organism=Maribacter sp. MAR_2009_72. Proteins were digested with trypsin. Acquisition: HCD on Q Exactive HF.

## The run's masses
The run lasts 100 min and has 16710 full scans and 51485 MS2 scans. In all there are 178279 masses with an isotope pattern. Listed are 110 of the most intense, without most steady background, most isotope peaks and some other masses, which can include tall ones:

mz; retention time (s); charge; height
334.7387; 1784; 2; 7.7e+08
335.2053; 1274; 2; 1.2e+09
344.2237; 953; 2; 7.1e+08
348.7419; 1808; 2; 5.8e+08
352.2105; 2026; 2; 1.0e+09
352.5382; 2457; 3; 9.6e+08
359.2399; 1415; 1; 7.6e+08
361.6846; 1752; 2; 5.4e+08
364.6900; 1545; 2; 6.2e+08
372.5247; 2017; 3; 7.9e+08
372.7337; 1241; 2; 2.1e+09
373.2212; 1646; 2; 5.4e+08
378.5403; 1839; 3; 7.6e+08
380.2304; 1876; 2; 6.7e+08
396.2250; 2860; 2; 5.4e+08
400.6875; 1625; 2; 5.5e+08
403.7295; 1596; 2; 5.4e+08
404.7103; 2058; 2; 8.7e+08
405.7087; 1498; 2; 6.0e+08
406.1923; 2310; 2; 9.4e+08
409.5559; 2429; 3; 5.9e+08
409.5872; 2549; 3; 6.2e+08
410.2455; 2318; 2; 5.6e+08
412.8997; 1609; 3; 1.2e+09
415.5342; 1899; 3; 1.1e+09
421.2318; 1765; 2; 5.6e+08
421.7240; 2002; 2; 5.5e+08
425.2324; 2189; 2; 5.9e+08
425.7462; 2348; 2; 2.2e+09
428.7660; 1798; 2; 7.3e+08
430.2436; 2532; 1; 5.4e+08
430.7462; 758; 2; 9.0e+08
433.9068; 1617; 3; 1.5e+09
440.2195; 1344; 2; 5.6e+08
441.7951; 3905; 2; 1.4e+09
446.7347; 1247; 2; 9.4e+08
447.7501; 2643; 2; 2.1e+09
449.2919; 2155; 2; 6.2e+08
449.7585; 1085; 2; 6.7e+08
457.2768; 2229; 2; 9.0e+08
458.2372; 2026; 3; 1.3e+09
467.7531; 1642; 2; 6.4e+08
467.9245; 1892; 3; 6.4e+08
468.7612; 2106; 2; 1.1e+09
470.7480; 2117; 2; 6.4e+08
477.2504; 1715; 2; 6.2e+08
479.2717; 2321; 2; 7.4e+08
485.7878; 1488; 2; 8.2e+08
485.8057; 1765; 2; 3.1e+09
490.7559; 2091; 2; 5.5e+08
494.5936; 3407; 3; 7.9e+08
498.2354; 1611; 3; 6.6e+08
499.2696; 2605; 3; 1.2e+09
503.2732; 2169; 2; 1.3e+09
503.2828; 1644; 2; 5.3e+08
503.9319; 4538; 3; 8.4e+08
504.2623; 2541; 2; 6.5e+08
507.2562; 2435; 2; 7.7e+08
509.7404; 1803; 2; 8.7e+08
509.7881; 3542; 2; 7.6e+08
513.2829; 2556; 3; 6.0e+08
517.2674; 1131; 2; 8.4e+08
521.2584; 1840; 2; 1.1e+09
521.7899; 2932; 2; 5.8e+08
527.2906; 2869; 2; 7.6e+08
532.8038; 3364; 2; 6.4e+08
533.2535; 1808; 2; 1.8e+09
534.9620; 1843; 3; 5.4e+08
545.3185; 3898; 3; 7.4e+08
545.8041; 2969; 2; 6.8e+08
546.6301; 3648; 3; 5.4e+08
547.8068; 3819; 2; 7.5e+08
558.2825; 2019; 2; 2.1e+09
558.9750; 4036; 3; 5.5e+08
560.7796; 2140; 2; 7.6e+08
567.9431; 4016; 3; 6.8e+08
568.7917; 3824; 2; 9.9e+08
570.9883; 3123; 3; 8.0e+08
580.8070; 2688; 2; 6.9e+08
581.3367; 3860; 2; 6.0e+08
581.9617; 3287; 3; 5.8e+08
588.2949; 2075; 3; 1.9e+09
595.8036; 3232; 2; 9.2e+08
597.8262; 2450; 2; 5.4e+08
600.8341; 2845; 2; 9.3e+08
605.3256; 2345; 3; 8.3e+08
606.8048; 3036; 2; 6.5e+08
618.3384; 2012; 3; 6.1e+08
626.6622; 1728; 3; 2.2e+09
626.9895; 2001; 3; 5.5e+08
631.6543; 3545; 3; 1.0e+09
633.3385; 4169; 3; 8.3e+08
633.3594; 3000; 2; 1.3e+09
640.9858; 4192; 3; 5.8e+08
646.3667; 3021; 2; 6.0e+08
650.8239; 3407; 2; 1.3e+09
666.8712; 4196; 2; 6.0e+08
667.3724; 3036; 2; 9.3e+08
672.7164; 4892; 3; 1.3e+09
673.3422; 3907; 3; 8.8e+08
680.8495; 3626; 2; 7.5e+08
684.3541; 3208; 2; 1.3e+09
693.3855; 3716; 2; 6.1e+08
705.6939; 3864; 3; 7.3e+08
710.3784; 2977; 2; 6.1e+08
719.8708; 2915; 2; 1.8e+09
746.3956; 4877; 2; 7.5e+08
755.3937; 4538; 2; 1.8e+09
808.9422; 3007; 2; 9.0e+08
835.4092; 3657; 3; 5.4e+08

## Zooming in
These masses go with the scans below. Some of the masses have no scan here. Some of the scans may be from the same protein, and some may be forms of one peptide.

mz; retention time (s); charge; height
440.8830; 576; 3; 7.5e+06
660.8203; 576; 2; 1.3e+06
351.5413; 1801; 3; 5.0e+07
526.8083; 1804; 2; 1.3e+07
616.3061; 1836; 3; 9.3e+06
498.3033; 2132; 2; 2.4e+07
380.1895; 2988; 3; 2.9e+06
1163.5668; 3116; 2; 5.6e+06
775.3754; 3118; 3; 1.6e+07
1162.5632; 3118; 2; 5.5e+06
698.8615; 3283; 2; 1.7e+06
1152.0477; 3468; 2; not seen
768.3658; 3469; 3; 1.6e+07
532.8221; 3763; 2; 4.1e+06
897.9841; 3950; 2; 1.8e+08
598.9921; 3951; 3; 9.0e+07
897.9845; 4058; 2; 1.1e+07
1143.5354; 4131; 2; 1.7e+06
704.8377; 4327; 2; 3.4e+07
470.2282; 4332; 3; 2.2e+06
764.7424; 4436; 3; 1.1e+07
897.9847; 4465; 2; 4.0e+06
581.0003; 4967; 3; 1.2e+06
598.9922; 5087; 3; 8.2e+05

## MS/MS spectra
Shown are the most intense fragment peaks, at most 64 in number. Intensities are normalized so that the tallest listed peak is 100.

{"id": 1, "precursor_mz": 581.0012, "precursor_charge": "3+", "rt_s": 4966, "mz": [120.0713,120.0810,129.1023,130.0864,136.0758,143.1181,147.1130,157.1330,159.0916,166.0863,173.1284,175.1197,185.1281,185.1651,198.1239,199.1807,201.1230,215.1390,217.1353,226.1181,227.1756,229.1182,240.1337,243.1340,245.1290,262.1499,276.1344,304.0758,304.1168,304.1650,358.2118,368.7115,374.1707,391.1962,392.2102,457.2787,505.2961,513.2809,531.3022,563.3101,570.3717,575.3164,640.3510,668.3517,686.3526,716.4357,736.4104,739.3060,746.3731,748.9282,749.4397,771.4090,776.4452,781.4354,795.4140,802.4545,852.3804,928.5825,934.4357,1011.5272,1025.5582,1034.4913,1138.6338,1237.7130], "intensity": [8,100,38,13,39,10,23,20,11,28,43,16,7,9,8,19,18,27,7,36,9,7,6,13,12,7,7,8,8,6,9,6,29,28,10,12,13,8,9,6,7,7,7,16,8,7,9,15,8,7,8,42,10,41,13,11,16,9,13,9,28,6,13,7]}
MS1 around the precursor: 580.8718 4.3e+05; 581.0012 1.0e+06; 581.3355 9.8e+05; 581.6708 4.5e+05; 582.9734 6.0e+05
Fragment ions: 120.0810 is F immonium, 781.4354 is b7, 374.1707 is y3-17, 166.0863 is y1, 391.1962 is y3, 1025.5582 is b9, 668.3517 is b6, 1138.6338 is b10, 457.2787 is PFLV internal, 143.1181 is a2, 358.2118 is IPF internal, 513.2809 is b9^2+, 575.3164 is precursor-17^3+, 276.1344 is y2-18, 716.4357 is y6, 1237.7130 is b11
Rank 1: IGFHVNIPFLVIPQF
Estimated probability: 99%
Other candidates: none found

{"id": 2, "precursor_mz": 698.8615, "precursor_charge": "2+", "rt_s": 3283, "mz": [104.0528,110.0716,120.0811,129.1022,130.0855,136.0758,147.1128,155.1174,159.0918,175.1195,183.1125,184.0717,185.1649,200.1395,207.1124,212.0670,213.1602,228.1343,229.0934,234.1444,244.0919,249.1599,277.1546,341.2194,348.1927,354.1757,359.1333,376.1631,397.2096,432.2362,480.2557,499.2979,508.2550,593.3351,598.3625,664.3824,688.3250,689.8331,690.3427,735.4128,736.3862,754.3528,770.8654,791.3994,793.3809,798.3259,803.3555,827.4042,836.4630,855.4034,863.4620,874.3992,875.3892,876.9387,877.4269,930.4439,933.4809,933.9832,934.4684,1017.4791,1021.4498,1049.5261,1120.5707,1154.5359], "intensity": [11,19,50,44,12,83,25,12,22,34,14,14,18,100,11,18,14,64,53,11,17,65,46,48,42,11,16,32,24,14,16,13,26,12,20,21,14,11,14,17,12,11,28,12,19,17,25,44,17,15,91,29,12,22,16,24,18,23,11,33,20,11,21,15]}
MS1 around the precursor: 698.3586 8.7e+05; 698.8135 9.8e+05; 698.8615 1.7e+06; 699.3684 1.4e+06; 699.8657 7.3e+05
Fragment ions: 863.4620 is y8, 136.0758 is Y immonium, 249.1599 is a2, 277.1546 is b2, 129.1022 is y1-18, 348.1927 is b3, 147.1128 is y1, 397.2096 is y3, 159.0918 is W immonium, 1120.5707 is y10, 432.2362 is y8^2+, 690.3427 is precursor-17^2+, 130.0855 is y1-17, 354.1757 is PGQA internal, 1049.5261 is y9
Rank 1: YIAWPGQAISYK
Estimated probability: 75%
Other candidates: YIAWPGQALSYK, 15%
Leucine and isoleucine cannot be told apart here.
From: DUF885 domain-containing protein (V1I91_10570, A0ABU7IUD9, Maribacter cobaltidurans)

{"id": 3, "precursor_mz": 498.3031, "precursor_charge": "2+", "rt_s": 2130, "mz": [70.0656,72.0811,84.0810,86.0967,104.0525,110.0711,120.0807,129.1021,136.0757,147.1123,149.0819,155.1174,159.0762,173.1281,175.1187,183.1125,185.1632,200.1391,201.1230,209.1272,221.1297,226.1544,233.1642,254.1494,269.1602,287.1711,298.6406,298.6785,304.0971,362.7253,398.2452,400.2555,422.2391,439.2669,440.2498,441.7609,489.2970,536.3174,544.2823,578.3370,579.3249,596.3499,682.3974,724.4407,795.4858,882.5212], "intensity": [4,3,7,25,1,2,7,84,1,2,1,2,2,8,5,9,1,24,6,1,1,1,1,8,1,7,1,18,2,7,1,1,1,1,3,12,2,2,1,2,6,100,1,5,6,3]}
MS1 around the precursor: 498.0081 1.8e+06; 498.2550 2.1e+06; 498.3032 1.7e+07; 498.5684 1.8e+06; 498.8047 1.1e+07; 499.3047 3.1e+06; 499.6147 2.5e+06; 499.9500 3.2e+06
Fragment ions: 596.3499 is y5, 86.0967 is L/I immonium, 200.1391 is AK internal, 298.6785 is y5^2+, 441.7609 is y8^2+, 183.1125 is b2-18, 254.1494 is b3-18, 173.1281 is a2, 84.0810 is K-17 immonium, 287.1711 is SAK internal, 362.7253 is y6^2+, 201.1230 is b2, 579.3249 is y5-17, 795.4858 is y7, 175.1187 is y1, 724.4407 is y6, 70.0656 is P immonium, 882.5212 is y8, 489.2970 is precursor-18^2+, 159.0762 is SA internal, 226.1544 is KP internal, 398.2452 is y7^2+, 269.1602 is SAK-18 internal, 400.2555 is b4, 422.2391 is PPLN internal
Rank 1: ISAKPPLNR
Estimated probability: 99%
Other candidates: none found

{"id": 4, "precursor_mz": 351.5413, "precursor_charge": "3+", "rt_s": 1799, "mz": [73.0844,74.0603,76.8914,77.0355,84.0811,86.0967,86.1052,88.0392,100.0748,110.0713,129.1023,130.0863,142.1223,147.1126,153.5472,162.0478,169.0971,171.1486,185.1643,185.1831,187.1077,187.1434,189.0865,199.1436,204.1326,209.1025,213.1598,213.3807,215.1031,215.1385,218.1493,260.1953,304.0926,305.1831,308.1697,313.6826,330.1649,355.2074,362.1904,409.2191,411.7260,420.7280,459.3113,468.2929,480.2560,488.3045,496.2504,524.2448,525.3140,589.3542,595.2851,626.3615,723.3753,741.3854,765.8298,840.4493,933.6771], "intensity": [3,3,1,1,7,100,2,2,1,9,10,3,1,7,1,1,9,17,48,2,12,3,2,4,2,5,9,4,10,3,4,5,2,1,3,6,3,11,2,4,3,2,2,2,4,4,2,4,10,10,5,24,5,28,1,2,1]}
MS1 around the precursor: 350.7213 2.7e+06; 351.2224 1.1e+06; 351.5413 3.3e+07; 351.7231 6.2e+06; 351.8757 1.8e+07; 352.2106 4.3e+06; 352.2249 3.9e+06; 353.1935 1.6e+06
Fragment ions: 86.0967 is L/I immonium, 185.1643 is a2, 741.3854 is y7, 626.3615 is y6, 171.1486 is VV-28 internal, 187.1077 is VD-28 internal, 355.2074 is y3, 129.1023 is y1-18, 215.1031 is VD internal, 525.3140 is y5, 213.1598 is b2, 110.0713 is H immonium, 147.1126 is y1, 84.0811 is K-17 immonium, 313.6826 is y6^2+, 209.1025 is HA internal, 723.3753 is y7-18, 409.2191 is TGLH internal, 199.1436 is VV internal, 218.1493 is y2, 74.0603 is y1^2+, 411.7260 is y8-18^2+, 308.1697 is GLH internal, 130.0863 is y1-17, 420.7280 is y8^2+, 468.2929 is y4, 88.0392 is D immonium, 362.1904 is y7-18^2+, 840.4493 is y8
Rank 1: LVVDTGLHAK
Estimated probability: 70%
Other candidates: LVVDTGIHAK, 25%
Leucine and isoleucine cannot be told apart here.
From: DUF885 domain-containing protein (V1I91_10570, A0ABU7IUD9, Maribacter cobaltidurans)

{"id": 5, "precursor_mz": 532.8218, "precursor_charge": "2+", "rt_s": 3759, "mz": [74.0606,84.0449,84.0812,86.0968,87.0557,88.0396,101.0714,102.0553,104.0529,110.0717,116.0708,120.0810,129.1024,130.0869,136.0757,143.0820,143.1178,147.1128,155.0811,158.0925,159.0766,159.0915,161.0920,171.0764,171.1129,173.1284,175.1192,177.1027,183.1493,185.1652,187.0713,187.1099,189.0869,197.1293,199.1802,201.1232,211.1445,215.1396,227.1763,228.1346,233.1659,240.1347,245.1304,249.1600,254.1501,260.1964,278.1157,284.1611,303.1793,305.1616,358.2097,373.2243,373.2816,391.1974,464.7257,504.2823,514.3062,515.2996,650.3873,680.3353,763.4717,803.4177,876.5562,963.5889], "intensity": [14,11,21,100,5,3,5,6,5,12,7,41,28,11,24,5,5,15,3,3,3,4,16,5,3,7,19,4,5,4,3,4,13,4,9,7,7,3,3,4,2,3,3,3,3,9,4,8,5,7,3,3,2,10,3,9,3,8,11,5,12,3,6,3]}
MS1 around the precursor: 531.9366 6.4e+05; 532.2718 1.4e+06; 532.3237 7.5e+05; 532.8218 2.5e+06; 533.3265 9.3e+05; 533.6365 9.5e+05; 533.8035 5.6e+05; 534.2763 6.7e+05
Fragment ions: 86.0968 is L/I immonium, 129.1024 is y1-18, 136.0757 is Y immonium, 84.0812 is K-17 immonium, 161.0920 is a2, 147.1128 is y1, 74.0606 is a1, 189.0869 is b2, 763.4717 is y6, 650.3873 is y5, 130.0869 is y1-17, 391.1974 is INY internal, 504.2823 is LINY internal, 199.1802 is LI-28 internal, 260.1964 is y2, 284.1611 is b3-18, 173.1284 is SL-28 internal, 201.1232 is SL internal, 876.5562 is y7, 87.0557 is N immonium, 171.0764 is b2-18, 228.1346 is IN internal, 278.1157 is NY internal, 963.5889 is y8, 227.1763 is LI internal, 373.2816 is y3
Rank 1: TSLINYILK
Estimated probability: 99%
Other candidates: none found

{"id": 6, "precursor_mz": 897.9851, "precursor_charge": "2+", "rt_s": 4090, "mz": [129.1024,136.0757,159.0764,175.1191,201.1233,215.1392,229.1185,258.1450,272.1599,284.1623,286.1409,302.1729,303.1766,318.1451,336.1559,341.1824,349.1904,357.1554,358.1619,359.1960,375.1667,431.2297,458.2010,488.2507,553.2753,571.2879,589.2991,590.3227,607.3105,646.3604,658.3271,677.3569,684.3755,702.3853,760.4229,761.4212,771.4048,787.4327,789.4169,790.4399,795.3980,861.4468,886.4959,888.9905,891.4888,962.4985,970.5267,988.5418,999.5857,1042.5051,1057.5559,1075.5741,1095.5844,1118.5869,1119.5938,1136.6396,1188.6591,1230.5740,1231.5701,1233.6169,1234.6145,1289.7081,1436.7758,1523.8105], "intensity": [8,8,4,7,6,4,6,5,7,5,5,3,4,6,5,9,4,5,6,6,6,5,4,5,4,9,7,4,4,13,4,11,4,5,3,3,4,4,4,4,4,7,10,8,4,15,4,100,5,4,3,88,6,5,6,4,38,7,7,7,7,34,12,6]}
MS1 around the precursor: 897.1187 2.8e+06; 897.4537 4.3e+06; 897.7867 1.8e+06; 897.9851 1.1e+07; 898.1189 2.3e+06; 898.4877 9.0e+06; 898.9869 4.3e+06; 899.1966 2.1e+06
Fragment ions: 988.5418 is y10, 1075.5741 is y11, 1188.6591 is y12, 1289.7081 is y13, 1436.7758 is y14, 677.3569 is y7, 341.1824 is b4-18, 175.1191 is y1, 589.2991 is b6-18, 272.1599 is b3, 318.1451 is SFT-18 internal, 1523.8105 is y15, 201.1233 is LS internal, 359.1960 is b4, 284.1623 is TLS-18 internal, 702.3853 is b7-18, 286.1409 is SPT internal, 336.1559 is SFT internal, 258.1450 is GLS internal, 488.2507 is b5-18, 891.4888 is y9, 303.1766 is y3, 790.4399 is y8, 590.3227 is y6, 159.0764 is b2, 215.1392 is TL internal, 607.3105 is b6, 970.5267 is y10-18, 789.4169 is b8-18, 302.1729 is TLS internal, 1057.5559 is y11-18
Rank 1: TGLSFTLSPTLSSSLGAR
Estimated probability: 99%
Other candidates: none found

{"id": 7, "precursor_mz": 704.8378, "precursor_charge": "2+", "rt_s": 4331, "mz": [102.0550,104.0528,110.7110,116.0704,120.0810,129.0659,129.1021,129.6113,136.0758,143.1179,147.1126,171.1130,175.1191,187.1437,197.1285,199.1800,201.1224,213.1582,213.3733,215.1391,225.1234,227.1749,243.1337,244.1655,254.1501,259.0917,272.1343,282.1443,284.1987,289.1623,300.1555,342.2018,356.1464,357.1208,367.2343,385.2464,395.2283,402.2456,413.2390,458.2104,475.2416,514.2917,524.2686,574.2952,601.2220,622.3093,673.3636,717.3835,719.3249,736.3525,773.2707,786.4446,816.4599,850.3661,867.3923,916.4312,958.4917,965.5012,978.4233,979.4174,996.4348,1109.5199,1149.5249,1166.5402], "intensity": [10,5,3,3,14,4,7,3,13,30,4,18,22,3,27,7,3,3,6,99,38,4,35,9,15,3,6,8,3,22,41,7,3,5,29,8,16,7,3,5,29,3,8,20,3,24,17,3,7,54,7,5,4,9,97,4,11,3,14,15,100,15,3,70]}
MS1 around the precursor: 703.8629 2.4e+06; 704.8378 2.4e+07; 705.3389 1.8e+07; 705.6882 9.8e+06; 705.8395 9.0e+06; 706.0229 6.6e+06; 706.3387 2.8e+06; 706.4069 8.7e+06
Fragment ions: 996.4348 is y7, 215.1391 is a2, 867.3923 is y6, 1166.5402 is y9, 736.3525 is y5, 300.1555 is b3, 225.1234 is b2-18, 243.1337 is b2, 143.1179 is LG-28 internal, 475.2416 is y3, 622.3093 is y4, 175.1191 is y1, 289.1623 is y2, 171.1130 is LG internal, 395.2283 is b4-18, 1109.5199 is y8, 979.4174 is y7-17, 120.0810 is F immonium, 978.4233 is y7-18, 102.0550 is a1, 850.3661 is y6-17, 524.2686 is b5-18, 385.2464 is a4, 282.1443 is b3-18, 719.3249 is y5-17, 272.1343 is y2-17, 104.0528 is M immonium, 458.2104 is y3-17, 916.4312 is b8-18, 413.2390 is b4, 1149.5249 is y9-17, 284.1987 is LGL internal
Rank 1: ELGLEMNFWNR
Estimated probability: 99%
Other candidates: none found

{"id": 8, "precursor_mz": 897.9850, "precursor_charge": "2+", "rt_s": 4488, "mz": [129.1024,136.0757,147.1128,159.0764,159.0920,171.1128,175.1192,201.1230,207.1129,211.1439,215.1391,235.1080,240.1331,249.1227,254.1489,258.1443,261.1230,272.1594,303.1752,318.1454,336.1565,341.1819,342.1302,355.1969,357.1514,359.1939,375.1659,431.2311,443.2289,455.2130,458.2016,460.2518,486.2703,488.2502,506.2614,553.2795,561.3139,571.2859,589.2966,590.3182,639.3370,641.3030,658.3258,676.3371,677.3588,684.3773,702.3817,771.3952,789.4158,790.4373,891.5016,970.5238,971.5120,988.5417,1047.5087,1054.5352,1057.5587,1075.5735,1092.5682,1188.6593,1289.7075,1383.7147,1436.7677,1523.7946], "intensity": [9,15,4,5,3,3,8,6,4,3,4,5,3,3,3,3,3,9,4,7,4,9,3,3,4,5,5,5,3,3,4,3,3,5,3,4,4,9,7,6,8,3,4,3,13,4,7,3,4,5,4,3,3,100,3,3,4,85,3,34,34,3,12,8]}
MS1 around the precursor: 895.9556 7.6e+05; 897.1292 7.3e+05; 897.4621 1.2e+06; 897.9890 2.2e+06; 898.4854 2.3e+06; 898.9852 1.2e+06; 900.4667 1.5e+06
The same precursor as scan 6, but 7 min later. Shared peaks include that scan's y8, y9, y10, y11, y12, y13, y14 and y15.
Fragment ions: 988.5417 is y10, 1075.5735 is y11, 1188.6593 is y12, 1289.7075 is y13, 677.3588 is y7, 1436.7677 is y14, 341.1819 is b4-18, 272.1594 is b3, 1523.7946 is y15, 175.1192 is y1, 589.2966 is b6-18, 318.1454 is SFT-18 internal, 702.3817 is b7-18, 201.1230 is LS internal, 590.3182 is y6, 359.1939 is b4, 235.1080 is SF internal, 790.4373 is y8, 488.2502 is b5-18, 159.0764 is b2, 789.4158 is b8-18, 336.1565 is SFT internal, 891.5016 is y9, 303.1752 is y3, 215.1391 is TL internal, 1057.5587 is y11-18, 207.1129 is SF-28 internal, 258.1443 is GLS internal, 254.1489 is b3-18, 240.1331 is GLS-18 internal, 506.2614 is b5, 249.1227 is FT internal, 970.5238 is y10-18, 486.2703 is y5-17, 971.5120 is y10-17, 171.1128 is GL internal
Rank 1: TGLSFTLSPTLSSSLGAR
Estimated probability: 99%
Other candidates: none found

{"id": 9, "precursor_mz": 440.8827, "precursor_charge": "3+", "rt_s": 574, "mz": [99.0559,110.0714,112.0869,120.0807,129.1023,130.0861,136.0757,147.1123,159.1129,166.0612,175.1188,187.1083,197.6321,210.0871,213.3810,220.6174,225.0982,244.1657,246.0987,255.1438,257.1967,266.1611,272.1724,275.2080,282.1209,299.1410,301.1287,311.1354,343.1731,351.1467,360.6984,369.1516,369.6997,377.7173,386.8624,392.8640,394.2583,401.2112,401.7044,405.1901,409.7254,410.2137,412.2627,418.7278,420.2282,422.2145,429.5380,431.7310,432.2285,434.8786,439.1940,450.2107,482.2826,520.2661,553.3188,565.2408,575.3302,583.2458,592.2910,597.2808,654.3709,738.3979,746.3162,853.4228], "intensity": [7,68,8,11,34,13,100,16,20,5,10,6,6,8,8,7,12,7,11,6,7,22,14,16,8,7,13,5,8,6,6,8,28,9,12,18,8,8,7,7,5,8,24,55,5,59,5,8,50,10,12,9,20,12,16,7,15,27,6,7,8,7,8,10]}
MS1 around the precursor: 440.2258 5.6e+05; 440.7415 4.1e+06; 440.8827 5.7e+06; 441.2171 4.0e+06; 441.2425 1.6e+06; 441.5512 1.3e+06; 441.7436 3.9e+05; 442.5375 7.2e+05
Fragment ions: 136.0757 is Y immonium, 110.0714 is H immonium, 129.1023 is y1-18, 369.6997 is y5^2+, 583.2458 is b6, 412.2627 is y3, 266.1611 is HK internal, 159.1129 is SV-28 internal, 392.8640 is y9^3+, 147.1123 is y1, 275.2080 is y2, 575.3302 is y4, 301.1287 is YH internal, 130.0861 is y1-17, 225.0982 is SH internal, 520.2661 is y8^2+, 439.1940 is HSVD internal, 434.8786 is precursor-18^3+, 853.4228 is y6, 450.2107 is b5-18, 746.3162 is b7, 369.1516 is b4, 394.2583 is y3-18, 282.1209 is b3, 565.2408 is b6-18, 738.3979 is y5, 257.1967 is y2-18, 187.1083 is SV internal, 592.2910 is YYHK internal, 351.1467 is b4-18
Rank 1: GSHSVDYYHKK
Estimated probability: 99%
Other candidates: none found

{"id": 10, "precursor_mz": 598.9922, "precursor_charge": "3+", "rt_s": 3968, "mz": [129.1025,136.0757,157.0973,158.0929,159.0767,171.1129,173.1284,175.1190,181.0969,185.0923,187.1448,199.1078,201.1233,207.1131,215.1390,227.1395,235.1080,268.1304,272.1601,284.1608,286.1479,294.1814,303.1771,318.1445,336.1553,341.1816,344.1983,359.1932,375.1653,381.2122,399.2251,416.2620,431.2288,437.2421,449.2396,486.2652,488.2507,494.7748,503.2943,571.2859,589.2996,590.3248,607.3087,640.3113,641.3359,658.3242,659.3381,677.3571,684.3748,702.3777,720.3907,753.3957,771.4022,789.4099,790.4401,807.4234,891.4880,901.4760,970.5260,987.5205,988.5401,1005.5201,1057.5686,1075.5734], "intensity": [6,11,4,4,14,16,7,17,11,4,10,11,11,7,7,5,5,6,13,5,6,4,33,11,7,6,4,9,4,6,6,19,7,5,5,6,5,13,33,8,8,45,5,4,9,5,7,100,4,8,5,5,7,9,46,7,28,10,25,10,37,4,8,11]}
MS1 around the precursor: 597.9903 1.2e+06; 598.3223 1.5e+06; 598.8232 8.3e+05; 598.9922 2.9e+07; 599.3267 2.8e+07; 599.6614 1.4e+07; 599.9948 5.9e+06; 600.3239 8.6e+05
Same neutral mass as scan 8, at another charge, but 9 min earlier. Shared peaks include scan 8's y1, y3, y6, y7, y8, y9, y10 and y11.
Fragment ions: 677.3571 is y7, 790.4401 is y8, 590.3248 is y6, 988.5401 is y10, 503.2943 is y5, 303.1771 is y3, 891.4880 is y9, 970.5260 is y10-18, 416.2620 is y4, 175.1190 is y1, 171.1129 is GL internal, 159.0767 is b2, 272.1601 is b3, 494.7748 is y10^2+, 201.1233 is LS internal, 1075.5734 is y11, 199.1078 is PT internal, 318.1445 is SFT-18 internal, 181.0969 is PT-18 internal, 187.1448 is TL-28 internal, 987.5205 is b10-18, 789.4099 is b8-18, 359.1932 is b4, 589.2996 is b6-18, 1057.5686 is y11-18, 702.3777 is b7-18, 215.1390 is TL internal, 207.1131 is SF-28 internal, 336.1553 is SFT internal, 173.1284 is LS-28 internal, 807.4234 is b8, 399.2251 is TLSP internal, 486.2652 is y5-17, 286.1479 is y3-17, 341.1816 is b4-18, 437.2421 is y9-18^2+, 753.3957 is y15-18^2+, 488.2507 is b5-18, 607.3087 is b6, 449.2396 is LSFT internal, 720.3907 is b7, 235.1080 is SF internal, 157.0973 is SP-28 internal, 185.0923 is SP internal, 1005.5201 is b10, 158.0929 is y1-17
Rank 1: TGLSFTLSPTLSSSLGAR
Estimated probability: 99%
Other candidates: none found

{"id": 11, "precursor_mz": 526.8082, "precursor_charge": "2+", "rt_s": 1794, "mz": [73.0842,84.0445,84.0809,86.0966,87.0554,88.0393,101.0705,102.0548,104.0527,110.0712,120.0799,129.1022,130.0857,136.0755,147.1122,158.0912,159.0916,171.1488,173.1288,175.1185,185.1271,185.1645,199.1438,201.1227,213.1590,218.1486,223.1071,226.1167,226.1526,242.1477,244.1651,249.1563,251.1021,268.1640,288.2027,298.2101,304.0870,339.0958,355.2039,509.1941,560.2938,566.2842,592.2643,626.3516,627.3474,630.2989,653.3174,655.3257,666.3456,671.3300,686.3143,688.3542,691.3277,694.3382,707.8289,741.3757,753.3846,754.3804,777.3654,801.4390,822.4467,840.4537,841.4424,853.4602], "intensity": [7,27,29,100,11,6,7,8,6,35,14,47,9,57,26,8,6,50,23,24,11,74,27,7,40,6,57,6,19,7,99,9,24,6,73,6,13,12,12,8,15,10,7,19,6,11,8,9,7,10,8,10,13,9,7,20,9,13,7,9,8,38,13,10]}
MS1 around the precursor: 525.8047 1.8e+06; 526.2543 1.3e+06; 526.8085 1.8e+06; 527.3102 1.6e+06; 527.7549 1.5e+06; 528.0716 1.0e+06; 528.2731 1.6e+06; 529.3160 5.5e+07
Fragment ions: 86.0966 is L/I immonium, 185.1645 is a2, 129.1022 is y1-18, 213.1590 is b2, 840.4537 is y8, 110.0712 is H immonium, 84.0809 is K-17 immonium, 147.1122 is y1, 741.3757 is y7, 626.3516 is y6, 355.2039 is y3, 130.0857 is y1-17, 822.4467 is y8-18, 201.1227 is y2-17, 88.0393 is D immonium, 218.1486 is y2
Rank 1: LVVDTGLHAK
Estimated probability: 70%
Other candidates: LVVDTGIHAK, 25%
Leucine and isoleucine cannot be told apart here.
From: DUF885 domain-containing protein (V1I91_10570, A0ABU7IUD9, Maribacter cobaltidurans)

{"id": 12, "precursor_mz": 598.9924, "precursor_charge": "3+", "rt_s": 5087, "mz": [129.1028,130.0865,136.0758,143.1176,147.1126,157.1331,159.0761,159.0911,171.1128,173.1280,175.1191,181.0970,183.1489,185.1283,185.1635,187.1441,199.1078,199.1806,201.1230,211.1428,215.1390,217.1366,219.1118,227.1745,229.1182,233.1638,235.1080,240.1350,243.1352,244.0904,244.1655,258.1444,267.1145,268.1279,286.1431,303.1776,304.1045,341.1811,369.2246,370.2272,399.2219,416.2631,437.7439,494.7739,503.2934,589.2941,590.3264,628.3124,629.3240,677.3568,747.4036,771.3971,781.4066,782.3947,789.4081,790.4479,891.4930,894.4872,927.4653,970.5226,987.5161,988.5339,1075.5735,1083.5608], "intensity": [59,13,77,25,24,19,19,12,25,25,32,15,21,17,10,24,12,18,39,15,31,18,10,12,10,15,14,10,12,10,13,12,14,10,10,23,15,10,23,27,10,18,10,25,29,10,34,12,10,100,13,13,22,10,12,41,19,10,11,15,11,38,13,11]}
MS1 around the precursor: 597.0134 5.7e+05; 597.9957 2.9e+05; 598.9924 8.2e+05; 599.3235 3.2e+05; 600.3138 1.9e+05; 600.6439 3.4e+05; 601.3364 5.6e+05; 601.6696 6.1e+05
Same neutral mass as scan 8, in a different charge state, but 10 min later. Recurring here: that scan's y1, y3, y6, y7, y8, y9, y10 and y11.
Fragment ions: 677.3568 is y7, 790.4479 is y8, 988.5339 is y10, 590.3264 is y6, 175.1191 is y1, 503.2934 is y5, 494.7739 is y10^2+, 303.1776 is y3, 891.4930 is y9, 159.0761 is b2, 416.2631 is y4, 970.5226 is y10-18, 244.1655 is a3, 1075.5735 is y11, 789.4081 is b8-18, 258.1444 is GLS internal, 987.5161 is b10-18, 341.1811 is b4-18, 240.1350 is GLS-18 internal, 399.2219 is TLSP internal, 589.2941 is b6-18
Rank 1: TGLSFTLSPTLSSSLGAR
Estimated probability: 99%
Other candidates: none found

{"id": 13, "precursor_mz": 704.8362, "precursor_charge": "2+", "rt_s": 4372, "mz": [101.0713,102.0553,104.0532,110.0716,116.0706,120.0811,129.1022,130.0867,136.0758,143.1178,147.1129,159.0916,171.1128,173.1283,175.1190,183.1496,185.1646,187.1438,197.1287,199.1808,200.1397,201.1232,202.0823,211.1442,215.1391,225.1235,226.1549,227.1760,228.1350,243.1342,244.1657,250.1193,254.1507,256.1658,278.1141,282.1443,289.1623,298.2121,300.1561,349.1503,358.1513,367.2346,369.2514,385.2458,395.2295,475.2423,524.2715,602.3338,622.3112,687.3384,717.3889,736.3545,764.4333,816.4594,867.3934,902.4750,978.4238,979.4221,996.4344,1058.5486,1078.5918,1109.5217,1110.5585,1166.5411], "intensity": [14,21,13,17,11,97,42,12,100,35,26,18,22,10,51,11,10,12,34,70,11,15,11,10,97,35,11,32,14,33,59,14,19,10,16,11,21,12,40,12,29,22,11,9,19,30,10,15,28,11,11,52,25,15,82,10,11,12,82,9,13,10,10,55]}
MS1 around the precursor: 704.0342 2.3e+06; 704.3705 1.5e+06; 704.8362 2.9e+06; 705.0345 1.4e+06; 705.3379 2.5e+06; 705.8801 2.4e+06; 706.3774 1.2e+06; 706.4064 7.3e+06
The same precursor as scan 7. Recurring here: scan 7's y2, y3, y4, y5, y6, y7, y8 and y9.
Fragment ions: 120.0811 is F immonium, 215.1391 is a2, 867.3934 is y6, 996.4344 is y7, 1166.5411 is y9, 736.3545 is y5, 175.1190 is y1, 300.1561 is b3, 225.1235 is b2-18, 143.1178 is LG-28 internal, 243.1342 is b2, 475.2423 is y3, 622.3112 is y4, 171.1128 is LG internal, 289.1623 is y2, 102.0553 is a1, 395.2295 is b4-18, 159.0916 is W immonium, 104.0532 is M immonium, 979.4221 is y7-18 isotope, 978.4238 is y7-18, 282.1443 is b3-18, 524.2715 is b5-18, 1109.5217 is y8
Rank 1: ELGLEMNFWNR
Estimated probability: 99%
Other candidates: none found

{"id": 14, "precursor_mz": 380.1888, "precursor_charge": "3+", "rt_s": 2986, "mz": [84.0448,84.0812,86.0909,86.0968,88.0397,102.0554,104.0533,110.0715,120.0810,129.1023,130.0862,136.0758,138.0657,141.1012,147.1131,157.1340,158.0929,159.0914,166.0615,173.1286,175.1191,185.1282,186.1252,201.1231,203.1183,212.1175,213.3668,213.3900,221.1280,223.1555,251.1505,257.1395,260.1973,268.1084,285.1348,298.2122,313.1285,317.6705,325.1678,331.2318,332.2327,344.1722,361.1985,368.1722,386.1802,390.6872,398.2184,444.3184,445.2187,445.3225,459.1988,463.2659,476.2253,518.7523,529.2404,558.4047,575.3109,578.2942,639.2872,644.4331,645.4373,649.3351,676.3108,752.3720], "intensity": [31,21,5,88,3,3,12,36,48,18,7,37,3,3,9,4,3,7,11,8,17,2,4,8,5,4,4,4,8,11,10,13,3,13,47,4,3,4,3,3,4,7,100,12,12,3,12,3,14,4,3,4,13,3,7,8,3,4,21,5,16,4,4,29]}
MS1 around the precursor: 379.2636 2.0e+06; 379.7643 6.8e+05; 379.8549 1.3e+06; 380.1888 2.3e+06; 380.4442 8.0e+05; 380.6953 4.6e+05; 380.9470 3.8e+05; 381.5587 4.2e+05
Fragment ions: 361.1985 is y2, 86.0968 is L/I immonium, 120.0810 is F immonium, 285.1348 is FH internal, 136.0758 is Y immonium, 110.0715 is H immonium, 752.3720 is y5, 639.2872 is y4, 175.1191 is y1, 445.2187 is y6^2+, 476.2253 is y3, 257.1395 is FH-28 internal, 386.1802 is b3, 368.1722 is b3-18, 398.2184 is FHI internal, 223.1555 is HI-28 internal, 251.1505 is HI internal, 221.1280 is a2, 159.0914 is W immonium, 529.2404 is HIYD internal, 344.1722 is y2-17, 158.0929 is y1-17, 518.7523 is y7^2+, 88.0397 is D immonium, 459.1988 is y3-17
Rank 1: TFHIYDWR as its M+1 isotope
Estimated probability: 99%
Other candidates: none found

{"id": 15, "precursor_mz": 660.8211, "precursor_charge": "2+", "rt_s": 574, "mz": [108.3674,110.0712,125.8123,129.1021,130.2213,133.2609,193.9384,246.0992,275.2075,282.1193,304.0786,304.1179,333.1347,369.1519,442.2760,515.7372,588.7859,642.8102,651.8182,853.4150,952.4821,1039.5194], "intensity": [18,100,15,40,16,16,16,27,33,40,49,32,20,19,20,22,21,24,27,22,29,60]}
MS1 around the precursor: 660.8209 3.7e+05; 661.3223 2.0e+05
Same neutral mass as scan 9, in a different charge state and at about the same time. Recurring here: scan 9's b3, b4, y2 and y6.
Fragment ions: 110.0712 is H immonium, 1039.5194 is y8, 129.1021 is y1-18, 282.1193 is b3, 275.2075 is y2, 952.4821 is y7, 651.8182 is precursor-18^2+, 853.4150 is y6, 588.7859 is y9^2+, 369.1519 is b4
Rank 1: GSHSVDYYHKK
Estimated probability: 99%
Other candidates: none found

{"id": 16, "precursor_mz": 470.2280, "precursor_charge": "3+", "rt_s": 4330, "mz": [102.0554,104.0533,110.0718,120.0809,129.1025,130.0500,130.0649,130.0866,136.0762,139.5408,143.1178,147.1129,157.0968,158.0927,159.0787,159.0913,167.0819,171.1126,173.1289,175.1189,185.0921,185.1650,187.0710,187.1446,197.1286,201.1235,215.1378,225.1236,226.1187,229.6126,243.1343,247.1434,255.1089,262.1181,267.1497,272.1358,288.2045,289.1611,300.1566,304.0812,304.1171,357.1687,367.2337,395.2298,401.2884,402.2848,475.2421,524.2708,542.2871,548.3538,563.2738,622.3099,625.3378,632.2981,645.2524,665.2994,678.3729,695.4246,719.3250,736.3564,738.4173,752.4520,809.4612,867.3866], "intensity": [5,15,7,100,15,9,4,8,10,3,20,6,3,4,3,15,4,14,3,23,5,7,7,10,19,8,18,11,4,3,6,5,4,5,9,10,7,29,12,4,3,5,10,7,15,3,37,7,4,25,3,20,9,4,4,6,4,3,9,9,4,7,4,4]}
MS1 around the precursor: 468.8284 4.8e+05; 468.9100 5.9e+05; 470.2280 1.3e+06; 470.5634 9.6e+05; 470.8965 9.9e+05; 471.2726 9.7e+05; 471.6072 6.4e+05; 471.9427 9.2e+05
Same neutral mass as scan 7, in a different charge state and at about the same time. Shared peaks include scan 7's b2, b3, y1, y2, y3, y4, y5 and y6.
Fragment ions: 120.0809 is F immonium, 475.2421 is y3, 289.1611 is y2, 175.1189 is y1, 143.1178 is LG-28 internal, 622.3099 is y4, 215.1378 is a2, 104.0533 is M immonium, 159.0913 is W immonium, 171.1126 is LG internal, 300.1566 is b3, 225.1236 is b2-18, 272.1358 is y2-17, 719.3250 is y5-17, 736.3564 is y5, 524.2708 is b5-18, 395.2298 is b4-18, 243.1343 is b2, 262.1181 is NF internal, 102.0554 is a1, 867.3866 is y6, 158.0927 is y1-17, 542.2871 is b5, 229.6126 is y3-17^2+
Rank 1: ELGLEMNFWNR
Estimated probability: 99%
Other candidates: none found

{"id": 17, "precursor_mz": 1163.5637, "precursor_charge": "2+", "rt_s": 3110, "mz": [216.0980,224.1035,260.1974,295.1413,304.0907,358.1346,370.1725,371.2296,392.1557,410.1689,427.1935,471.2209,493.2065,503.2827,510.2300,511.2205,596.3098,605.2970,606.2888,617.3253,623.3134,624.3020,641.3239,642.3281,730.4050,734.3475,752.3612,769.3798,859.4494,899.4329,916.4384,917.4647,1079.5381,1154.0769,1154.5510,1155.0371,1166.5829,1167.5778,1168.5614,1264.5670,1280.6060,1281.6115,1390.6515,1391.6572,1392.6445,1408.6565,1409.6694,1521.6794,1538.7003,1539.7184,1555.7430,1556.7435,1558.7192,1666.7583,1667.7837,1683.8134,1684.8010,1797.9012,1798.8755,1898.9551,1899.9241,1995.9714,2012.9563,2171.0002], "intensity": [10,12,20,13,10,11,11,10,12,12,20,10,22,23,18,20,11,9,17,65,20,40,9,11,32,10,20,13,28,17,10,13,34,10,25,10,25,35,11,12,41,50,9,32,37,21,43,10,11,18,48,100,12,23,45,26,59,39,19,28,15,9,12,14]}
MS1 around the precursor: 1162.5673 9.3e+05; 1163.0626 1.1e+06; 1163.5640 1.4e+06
Fragment ions: 1556.7435 is y13 isotope, 617.3253 is y5, 1281.6115 is y11 isotope, 1555.7430 is y13, 1409.6694 is y12 isotope, 1280.6060 is y11, 624.3020 is b7-17, 1167.5778 is y10 isotope, 1079.5381 is y9, 1391.6572 is y12-17, 730.4050 is y6, 859.4494 is y7, 1683.8134 is y14, 1166.5829 is y10, 1666.7583 is y14-17, 503.2827 is y4, 1408.6565 is y12, 427.1935 is b5, 623.3134 is b7-18, 260.1974 is y2, 752.3612 is b8-17, 511.2205 is b6-17, 510.2300 is b6-18, 899.4329 is b9-17, 769.3798 is b8, 295.1413 is b4-18, 224.1035 is b3-18, 410.1689 is b5-17, 1538.7003 is y13-17, 642.3281 is b7 isotope, 370.1725 is PSAN internal, 358.1346 is NNE internal, 371.2296 is y3-18, 471.2209 is EINN internal, 916.4384 is b9, 216.0980 is NT internal, 1390.6515 is y12-18, 641.3239 is b7
Rank 1: GPSANTLQFQNSGYEINNELK as its M+2 isotope
Estimated probability: 98%
Other candidates: none found

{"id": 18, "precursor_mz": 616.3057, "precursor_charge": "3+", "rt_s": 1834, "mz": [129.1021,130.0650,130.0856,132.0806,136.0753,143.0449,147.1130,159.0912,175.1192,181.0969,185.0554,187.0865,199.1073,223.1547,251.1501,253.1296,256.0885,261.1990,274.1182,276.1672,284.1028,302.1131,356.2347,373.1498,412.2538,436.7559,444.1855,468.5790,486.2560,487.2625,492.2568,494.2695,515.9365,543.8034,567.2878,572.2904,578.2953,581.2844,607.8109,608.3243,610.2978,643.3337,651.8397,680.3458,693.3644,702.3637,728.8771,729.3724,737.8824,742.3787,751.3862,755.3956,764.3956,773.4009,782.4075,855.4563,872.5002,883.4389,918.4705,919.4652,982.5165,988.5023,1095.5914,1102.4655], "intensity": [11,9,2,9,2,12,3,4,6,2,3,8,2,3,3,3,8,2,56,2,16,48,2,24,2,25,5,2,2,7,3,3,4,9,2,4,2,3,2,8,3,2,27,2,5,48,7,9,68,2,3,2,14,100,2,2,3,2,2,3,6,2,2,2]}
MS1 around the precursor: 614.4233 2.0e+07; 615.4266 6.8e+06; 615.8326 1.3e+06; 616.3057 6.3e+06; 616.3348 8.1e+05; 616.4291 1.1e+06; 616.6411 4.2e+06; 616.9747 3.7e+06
Fragment ions: 773.4009 is y15^2+, 737.8824 is y14^2+, 274.1182 is a2, 302.1131 is b2, 702.3637 is y13^2+, 651.8397 is y12^2+, 436.7559 is y8^2+, 373.1498 is b3, 284.1028 is b2-18, 764.3956 is y15-18^2+, 543.8034 is y10^2+, 729.3724 is y14-17^2+, 608.3243 is y11^2+, 487.2625 is y5, 728.8771 is y14-18^2+, 175.1192 is y1, 444.1855 is b4, 693.3644 is y13-18^2+, 515.9365 is y15^3+, 159.0912 is W immonium, 492.2568 is y14^3+, 872.5002 is y8, 610.2978 is precursor-18^3+, 494.2695 is y9^2+, 276.1672 is y2
Rank 1: DWAATSEVDKTRPGGTR
Estimated probability: 99%
Other candidates: none found

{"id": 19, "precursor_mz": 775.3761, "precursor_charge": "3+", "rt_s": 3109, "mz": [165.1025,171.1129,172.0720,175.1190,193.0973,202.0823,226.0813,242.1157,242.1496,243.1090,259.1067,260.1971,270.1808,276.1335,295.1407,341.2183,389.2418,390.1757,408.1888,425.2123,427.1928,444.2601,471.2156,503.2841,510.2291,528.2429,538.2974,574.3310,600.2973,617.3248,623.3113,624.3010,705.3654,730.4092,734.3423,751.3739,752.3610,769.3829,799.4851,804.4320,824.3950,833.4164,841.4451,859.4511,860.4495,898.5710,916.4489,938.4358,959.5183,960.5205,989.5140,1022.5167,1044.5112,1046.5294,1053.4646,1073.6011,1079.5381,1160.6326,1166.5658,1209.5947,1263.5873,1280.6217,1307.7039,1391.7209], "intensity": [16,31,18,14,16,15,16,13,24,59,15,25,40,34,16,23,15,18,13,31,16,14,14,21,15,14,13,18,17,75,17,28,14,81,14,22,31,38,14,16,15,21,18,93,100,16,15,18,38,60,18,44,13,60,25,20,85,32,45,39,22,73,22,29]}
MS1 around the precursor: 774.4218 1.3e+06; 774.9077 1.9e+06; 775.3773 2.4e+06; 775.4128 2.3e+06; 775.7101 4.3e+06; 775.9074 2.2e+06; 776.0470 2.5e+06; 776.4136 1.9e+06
Fragment ions: 860.4495 is y7 isotope, 859.4511 is y7, 1079.5381 is y9, 730.4092 is y6, 617.3248 is y5, 1280.6217 is y11, 243.1090 is QN internal, 1166.5658 is y10, 1022.5167 is y8, 769.3829 is b8, 276.1335 is QF internal, 752.3610 is b8-17, 624.3010 is b7-17, 260.1971 is y2, 242.1496 is LQ internal, 1263.5873 is y11-17, 751.3739 is b8-18, 503.2841 is y4, 841.4451 is y7-18, 390.1757 is FQN internal, 600.2973 is y5-17, 623.3113 is b7-18, 427.1928 is b5, 295.1407 is b4-18, 510.2291 is b6-18, 389.2418 is y3, 916.4489 is b9, 202.0823 is NS internal, 528.2429 is b6, 242.1157 is b3, 1044.5112 is b10
Rank 1: GPSANTLQFQNSGYEINNELK
Estimated probability: 99%
Other candidates: none found
Likely co-fragmented peptide: AVVAYGGVQMGQLEK [z=2] - 171.1129 is b2, 270.1808 is b3, 341.2183 is b4, 705.3654 is y6, 833.4164 is y7, 989.5140 is y9, 1046.5294 is y10, 1209.5947 is y11

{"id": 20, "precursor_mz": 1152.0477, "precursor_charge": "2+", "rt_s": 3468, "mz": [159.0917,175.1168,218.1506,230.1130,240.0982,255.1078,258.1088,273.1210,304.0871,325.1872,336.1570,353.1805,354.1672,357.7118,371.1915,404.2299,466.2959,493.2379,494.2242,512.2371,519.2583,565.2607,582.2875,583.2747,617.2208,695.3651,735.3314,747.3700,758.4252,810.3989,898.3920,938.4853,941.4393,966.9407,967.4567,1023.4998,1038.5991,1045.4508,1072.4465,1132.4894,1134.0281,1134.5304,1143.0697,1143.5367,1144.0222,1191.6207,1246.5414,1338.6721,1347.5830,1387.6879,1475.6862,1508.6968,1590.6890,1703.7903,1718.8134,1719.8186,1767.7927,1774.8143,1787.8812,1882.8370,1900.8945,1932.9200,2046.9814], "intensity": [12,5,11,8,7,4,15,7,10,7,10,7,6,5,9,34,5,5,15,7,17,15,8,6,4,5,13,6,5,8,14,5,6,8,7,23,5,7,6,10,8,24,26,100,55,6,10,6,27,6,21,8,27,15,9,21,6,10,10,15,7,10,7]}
Fragment ions: 1143.5367 is precursor-17^2+, 404.2299 is y3, 1347.5830 is y11, 1590.6890 is y13, 1023.4998 is y18^2+, 1475.6862 is y12, 519.2583 is y4, 1703.7903 is y14, 1882.8370 is b17-17, 258.1088 is b2, 898.3920 is y7, 735.3314 is y6, 159.0917 is W immonium, 218.1506 is y2, 1132.4894 is y9, 1932.9200 is y17, 1246.5414 is y10, 1774.8143 is y15, 371.1915 is b3, 230.1130 is a2, 810.3989 is b8-18, 966.9407 is y17^2+, 582.2875 is b6-18, 1045.4508 is y8, 512.2371 is b5-17, 353.1805 is b3-18, 240.0982 is b2-18, 941.4393 is b17-18^2+, 1767.7927 is b16-17, 1387.6879 is b13-18, 354.1672 is b3-17, 583.2747 is b6-17, 938.4853 is b9-18, 695.3651 is b7-18
Rank 1: QELGTALDKTNSFYTDDWAK
Estimated probability: 99%
Other candidates: none found

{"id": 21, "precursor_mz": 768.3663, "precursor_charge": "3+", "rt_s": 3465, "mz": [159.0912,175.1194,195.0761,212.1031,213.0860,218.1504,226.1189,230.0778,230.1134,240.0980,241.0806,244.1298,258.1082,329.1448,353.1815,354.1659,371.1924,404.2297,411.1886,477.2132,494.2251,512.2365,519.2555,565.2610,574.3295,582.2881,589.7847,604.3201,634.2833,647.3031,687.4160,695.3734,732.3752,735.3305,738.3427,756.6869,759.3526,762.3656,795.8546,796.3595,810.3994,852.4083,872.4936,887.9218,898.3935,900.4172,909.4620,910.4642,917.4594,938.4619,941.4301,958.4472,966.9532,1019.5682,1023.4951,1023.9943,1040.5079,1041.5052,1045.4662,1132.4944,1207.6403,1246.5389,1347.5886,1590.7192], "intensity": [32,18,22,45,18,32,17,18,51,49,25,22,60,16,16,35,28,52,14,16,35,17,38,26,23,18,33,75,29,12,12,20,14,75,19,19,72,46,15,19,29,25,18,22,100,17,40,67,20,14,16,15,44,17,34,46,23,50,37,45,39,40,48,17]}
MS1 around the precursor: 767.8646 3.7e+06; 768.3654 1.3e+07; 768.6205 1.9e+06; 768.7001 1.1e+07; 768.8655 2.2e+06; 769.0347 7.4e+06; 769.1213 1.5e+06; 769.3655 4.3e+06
Same neutral mass as scan 20, in a different charge state and at about the same time. The peaks in common include that scan's y7, y8, y9, y10, y11, y13, y17^2+ and y18^2+.
Fragment ions: 898.3935 is y7, 735.3305 is y6, 258.1082 is b2, 404.2297 is y3, 230.1134 is a2, 240.0980 is b2-18, 1347.5886 is y11, 1023.9943 is y18^2+ isotope, 762.3656 is precursor-18^3+, 1132.4944 is y9, 966.9532 is y17^2+, 1246.5389 is y10, 519.2555 is y4, 1045.4662 is y8, 354.1659 is b3-17, 1023.4951 is y18^2+, 218.1504 is y2, 159.0912 is W immonium, 634.2833 is y5, 810.3994 is b8-18, 371.1924 is b3, 241.0806 is b2-17, 852.4083 is y14^2+, 887.9218 is y15^2+, 244.1298 is DK internal, 695.3734 is b7-18, 738.3427 is y12^2+, 796.3595 is y13^2+ isotope, 582.2881 is b6-18, 512.2365 is b5-17, 1590.7192 is y13, 353.1815 is b3-18, 941.4301 is b17-18^2+, 795.8546 is y13^2+, 958.4472 is y17-17^2+, 411.1886 is b4-17
Rank 1: QELGTALDKTNSFYTDDWAK
Estimated probability: 99%
Other candidates: none found

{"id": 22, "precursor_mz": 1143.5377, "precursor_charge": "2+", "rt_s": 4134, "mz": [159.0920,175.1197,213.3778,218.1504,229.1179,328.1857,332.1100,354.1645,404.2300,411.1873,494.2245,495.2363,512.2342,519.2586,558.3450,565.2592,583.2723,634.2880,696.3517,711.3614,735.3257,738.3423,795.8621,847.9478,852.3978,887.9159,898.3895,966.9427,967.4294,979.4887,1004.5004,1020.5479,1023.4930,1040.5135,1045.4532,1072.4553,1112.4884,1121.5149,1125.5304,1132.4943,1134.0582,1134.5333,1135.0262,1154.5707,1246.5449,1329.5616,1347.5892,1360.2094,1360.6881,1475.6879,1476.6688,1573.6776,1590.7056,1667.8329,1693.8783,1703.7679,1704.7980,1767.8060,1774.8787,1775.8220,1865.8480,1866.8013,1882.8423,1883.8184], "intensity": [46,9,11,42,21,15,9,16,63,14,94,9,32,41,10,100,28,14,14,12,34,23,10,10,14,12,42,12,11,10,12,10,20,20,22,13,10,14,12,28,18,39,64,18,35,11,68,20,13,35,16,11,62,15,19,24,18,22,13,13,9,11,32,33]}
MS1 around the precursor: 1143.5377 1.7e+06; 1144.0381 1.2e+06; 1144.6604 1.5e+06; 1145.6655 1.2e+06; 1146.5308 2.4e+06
Against scan 21, the neutral mass is about 17.02 Da lighter. Shared peaks include that scan's y11, y12^2+, y13, y13^2+, y14^2+, y15^2+, y17^2+ and y18^2+.
Fragment ions: 565.2592 is b6-18, 494.2245 is b5-18, 1347.5892 is y11, 1135.0262 is precursor-17^2+, 404.2300 is y3, 1590.7056 is y13, 159.0920 is W immonium, 218.1504 is y2, 898.3895 is y7, 519.2586 is y4, 1134.5333 is precursor-18^2+, 1475.6879 is y12, 1246.5449 is y10, 735.3257 is y6, 1882.8423 is b17, 512.2342 is b5, 1132.4943 is y9, 583.2723 is b6, 1703.7679 is y14, 738.3423 is y12^2+, 1045.4532 is y8, 1767.8060 is b16, 229.1179 is LD internal, 1023.4930 is y18^2+, 1040.5135 is b10, 1154.5707 is b11, 354.1645 is b3, 696.3517 is b7, 852.3978 is y14^2+, 411.1873 is b4, 634.2880 is y5, 887.9159 is y15^2+, 966.9427 is y17^2+, 1329.5616 is y11-18, 1573.6776 is y13-17, 795.8621 is y13^2+, 332.1100 is TDD internal
Rank 1: [-17.0265]-QELGTALDKTNSFYTDDWAK
Estimated probability: 99%
Other candidates: none found

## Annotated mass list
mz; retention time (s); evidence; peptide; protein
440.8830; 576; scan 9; GSHSVDYYHKK; -
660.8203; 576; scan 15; GSHSVDYYHKK; -
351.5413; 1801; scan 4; LVVDTGLHAK (I or L uncertain); DUF885 domain-containing protein (A0ABU7IUD9)
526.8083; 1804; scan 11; LVVDTGLHAK (I or L uncertain); DUF885 domain-containing protein (A0ABU7IUD9)
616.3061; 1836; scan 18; DWAATSEVDKTRPGGTR; -
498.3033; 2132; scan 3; ISAKPPLNR; -
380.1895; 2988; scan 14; TFHIYDWR as its M+1 isotope; -
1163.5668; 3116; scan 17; GPSANTLQFQNSGYEINNELK as its M+2 isotope; -
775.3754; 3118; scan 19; GPSANTLQFQNSGYEINNELK; -
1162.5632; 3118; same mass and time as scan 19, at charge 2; GPSANTLQFQNSGYEINNELK; -
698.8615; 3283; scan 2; YIAWPGQAISYK (I or L uncertain); DUF885 domain-containing protein (A0ABU7IUD9)
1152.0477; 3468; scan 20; QELGTALDKTNSFYTDDWAK; -
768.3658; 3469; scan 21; QELGTALDKTNSFYTDDWAK; -
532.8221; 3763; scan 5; TSLINYILK; -
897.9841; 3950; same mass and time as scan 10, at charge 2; TGLSFTLSPTLSSSLGAR; -
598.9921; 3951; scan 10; TGLSFTLSPTLSSSLGAR; -
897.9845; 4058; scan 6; TGLSFTLSPTLSSSLGAR; -
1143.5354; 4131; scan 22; [-17.0265]-QELGTALDKTNSFYTDDWAK; -
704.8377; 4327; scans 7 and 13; ELGLEMNFWNR; -
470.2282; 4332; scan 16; ELGLEMNFWNR; -
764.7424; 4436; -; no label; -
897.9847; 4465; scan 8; TGLSFTLSPTLSSSLGAR; -
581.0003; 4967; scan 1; IGFHVNIPFLVIPQF; -
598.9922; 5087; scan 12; TGLSFTLSPTLSSSLGAR; -

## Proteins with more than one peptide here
- Scans 2, 4 and 11: 2 peptides of DUF885 domain-containing protein (V1I91_10570, A0ABU7IUD9, Maribacter cobaltidurans). These scans cover residues 474-483 and 512-523 of its 579 residues.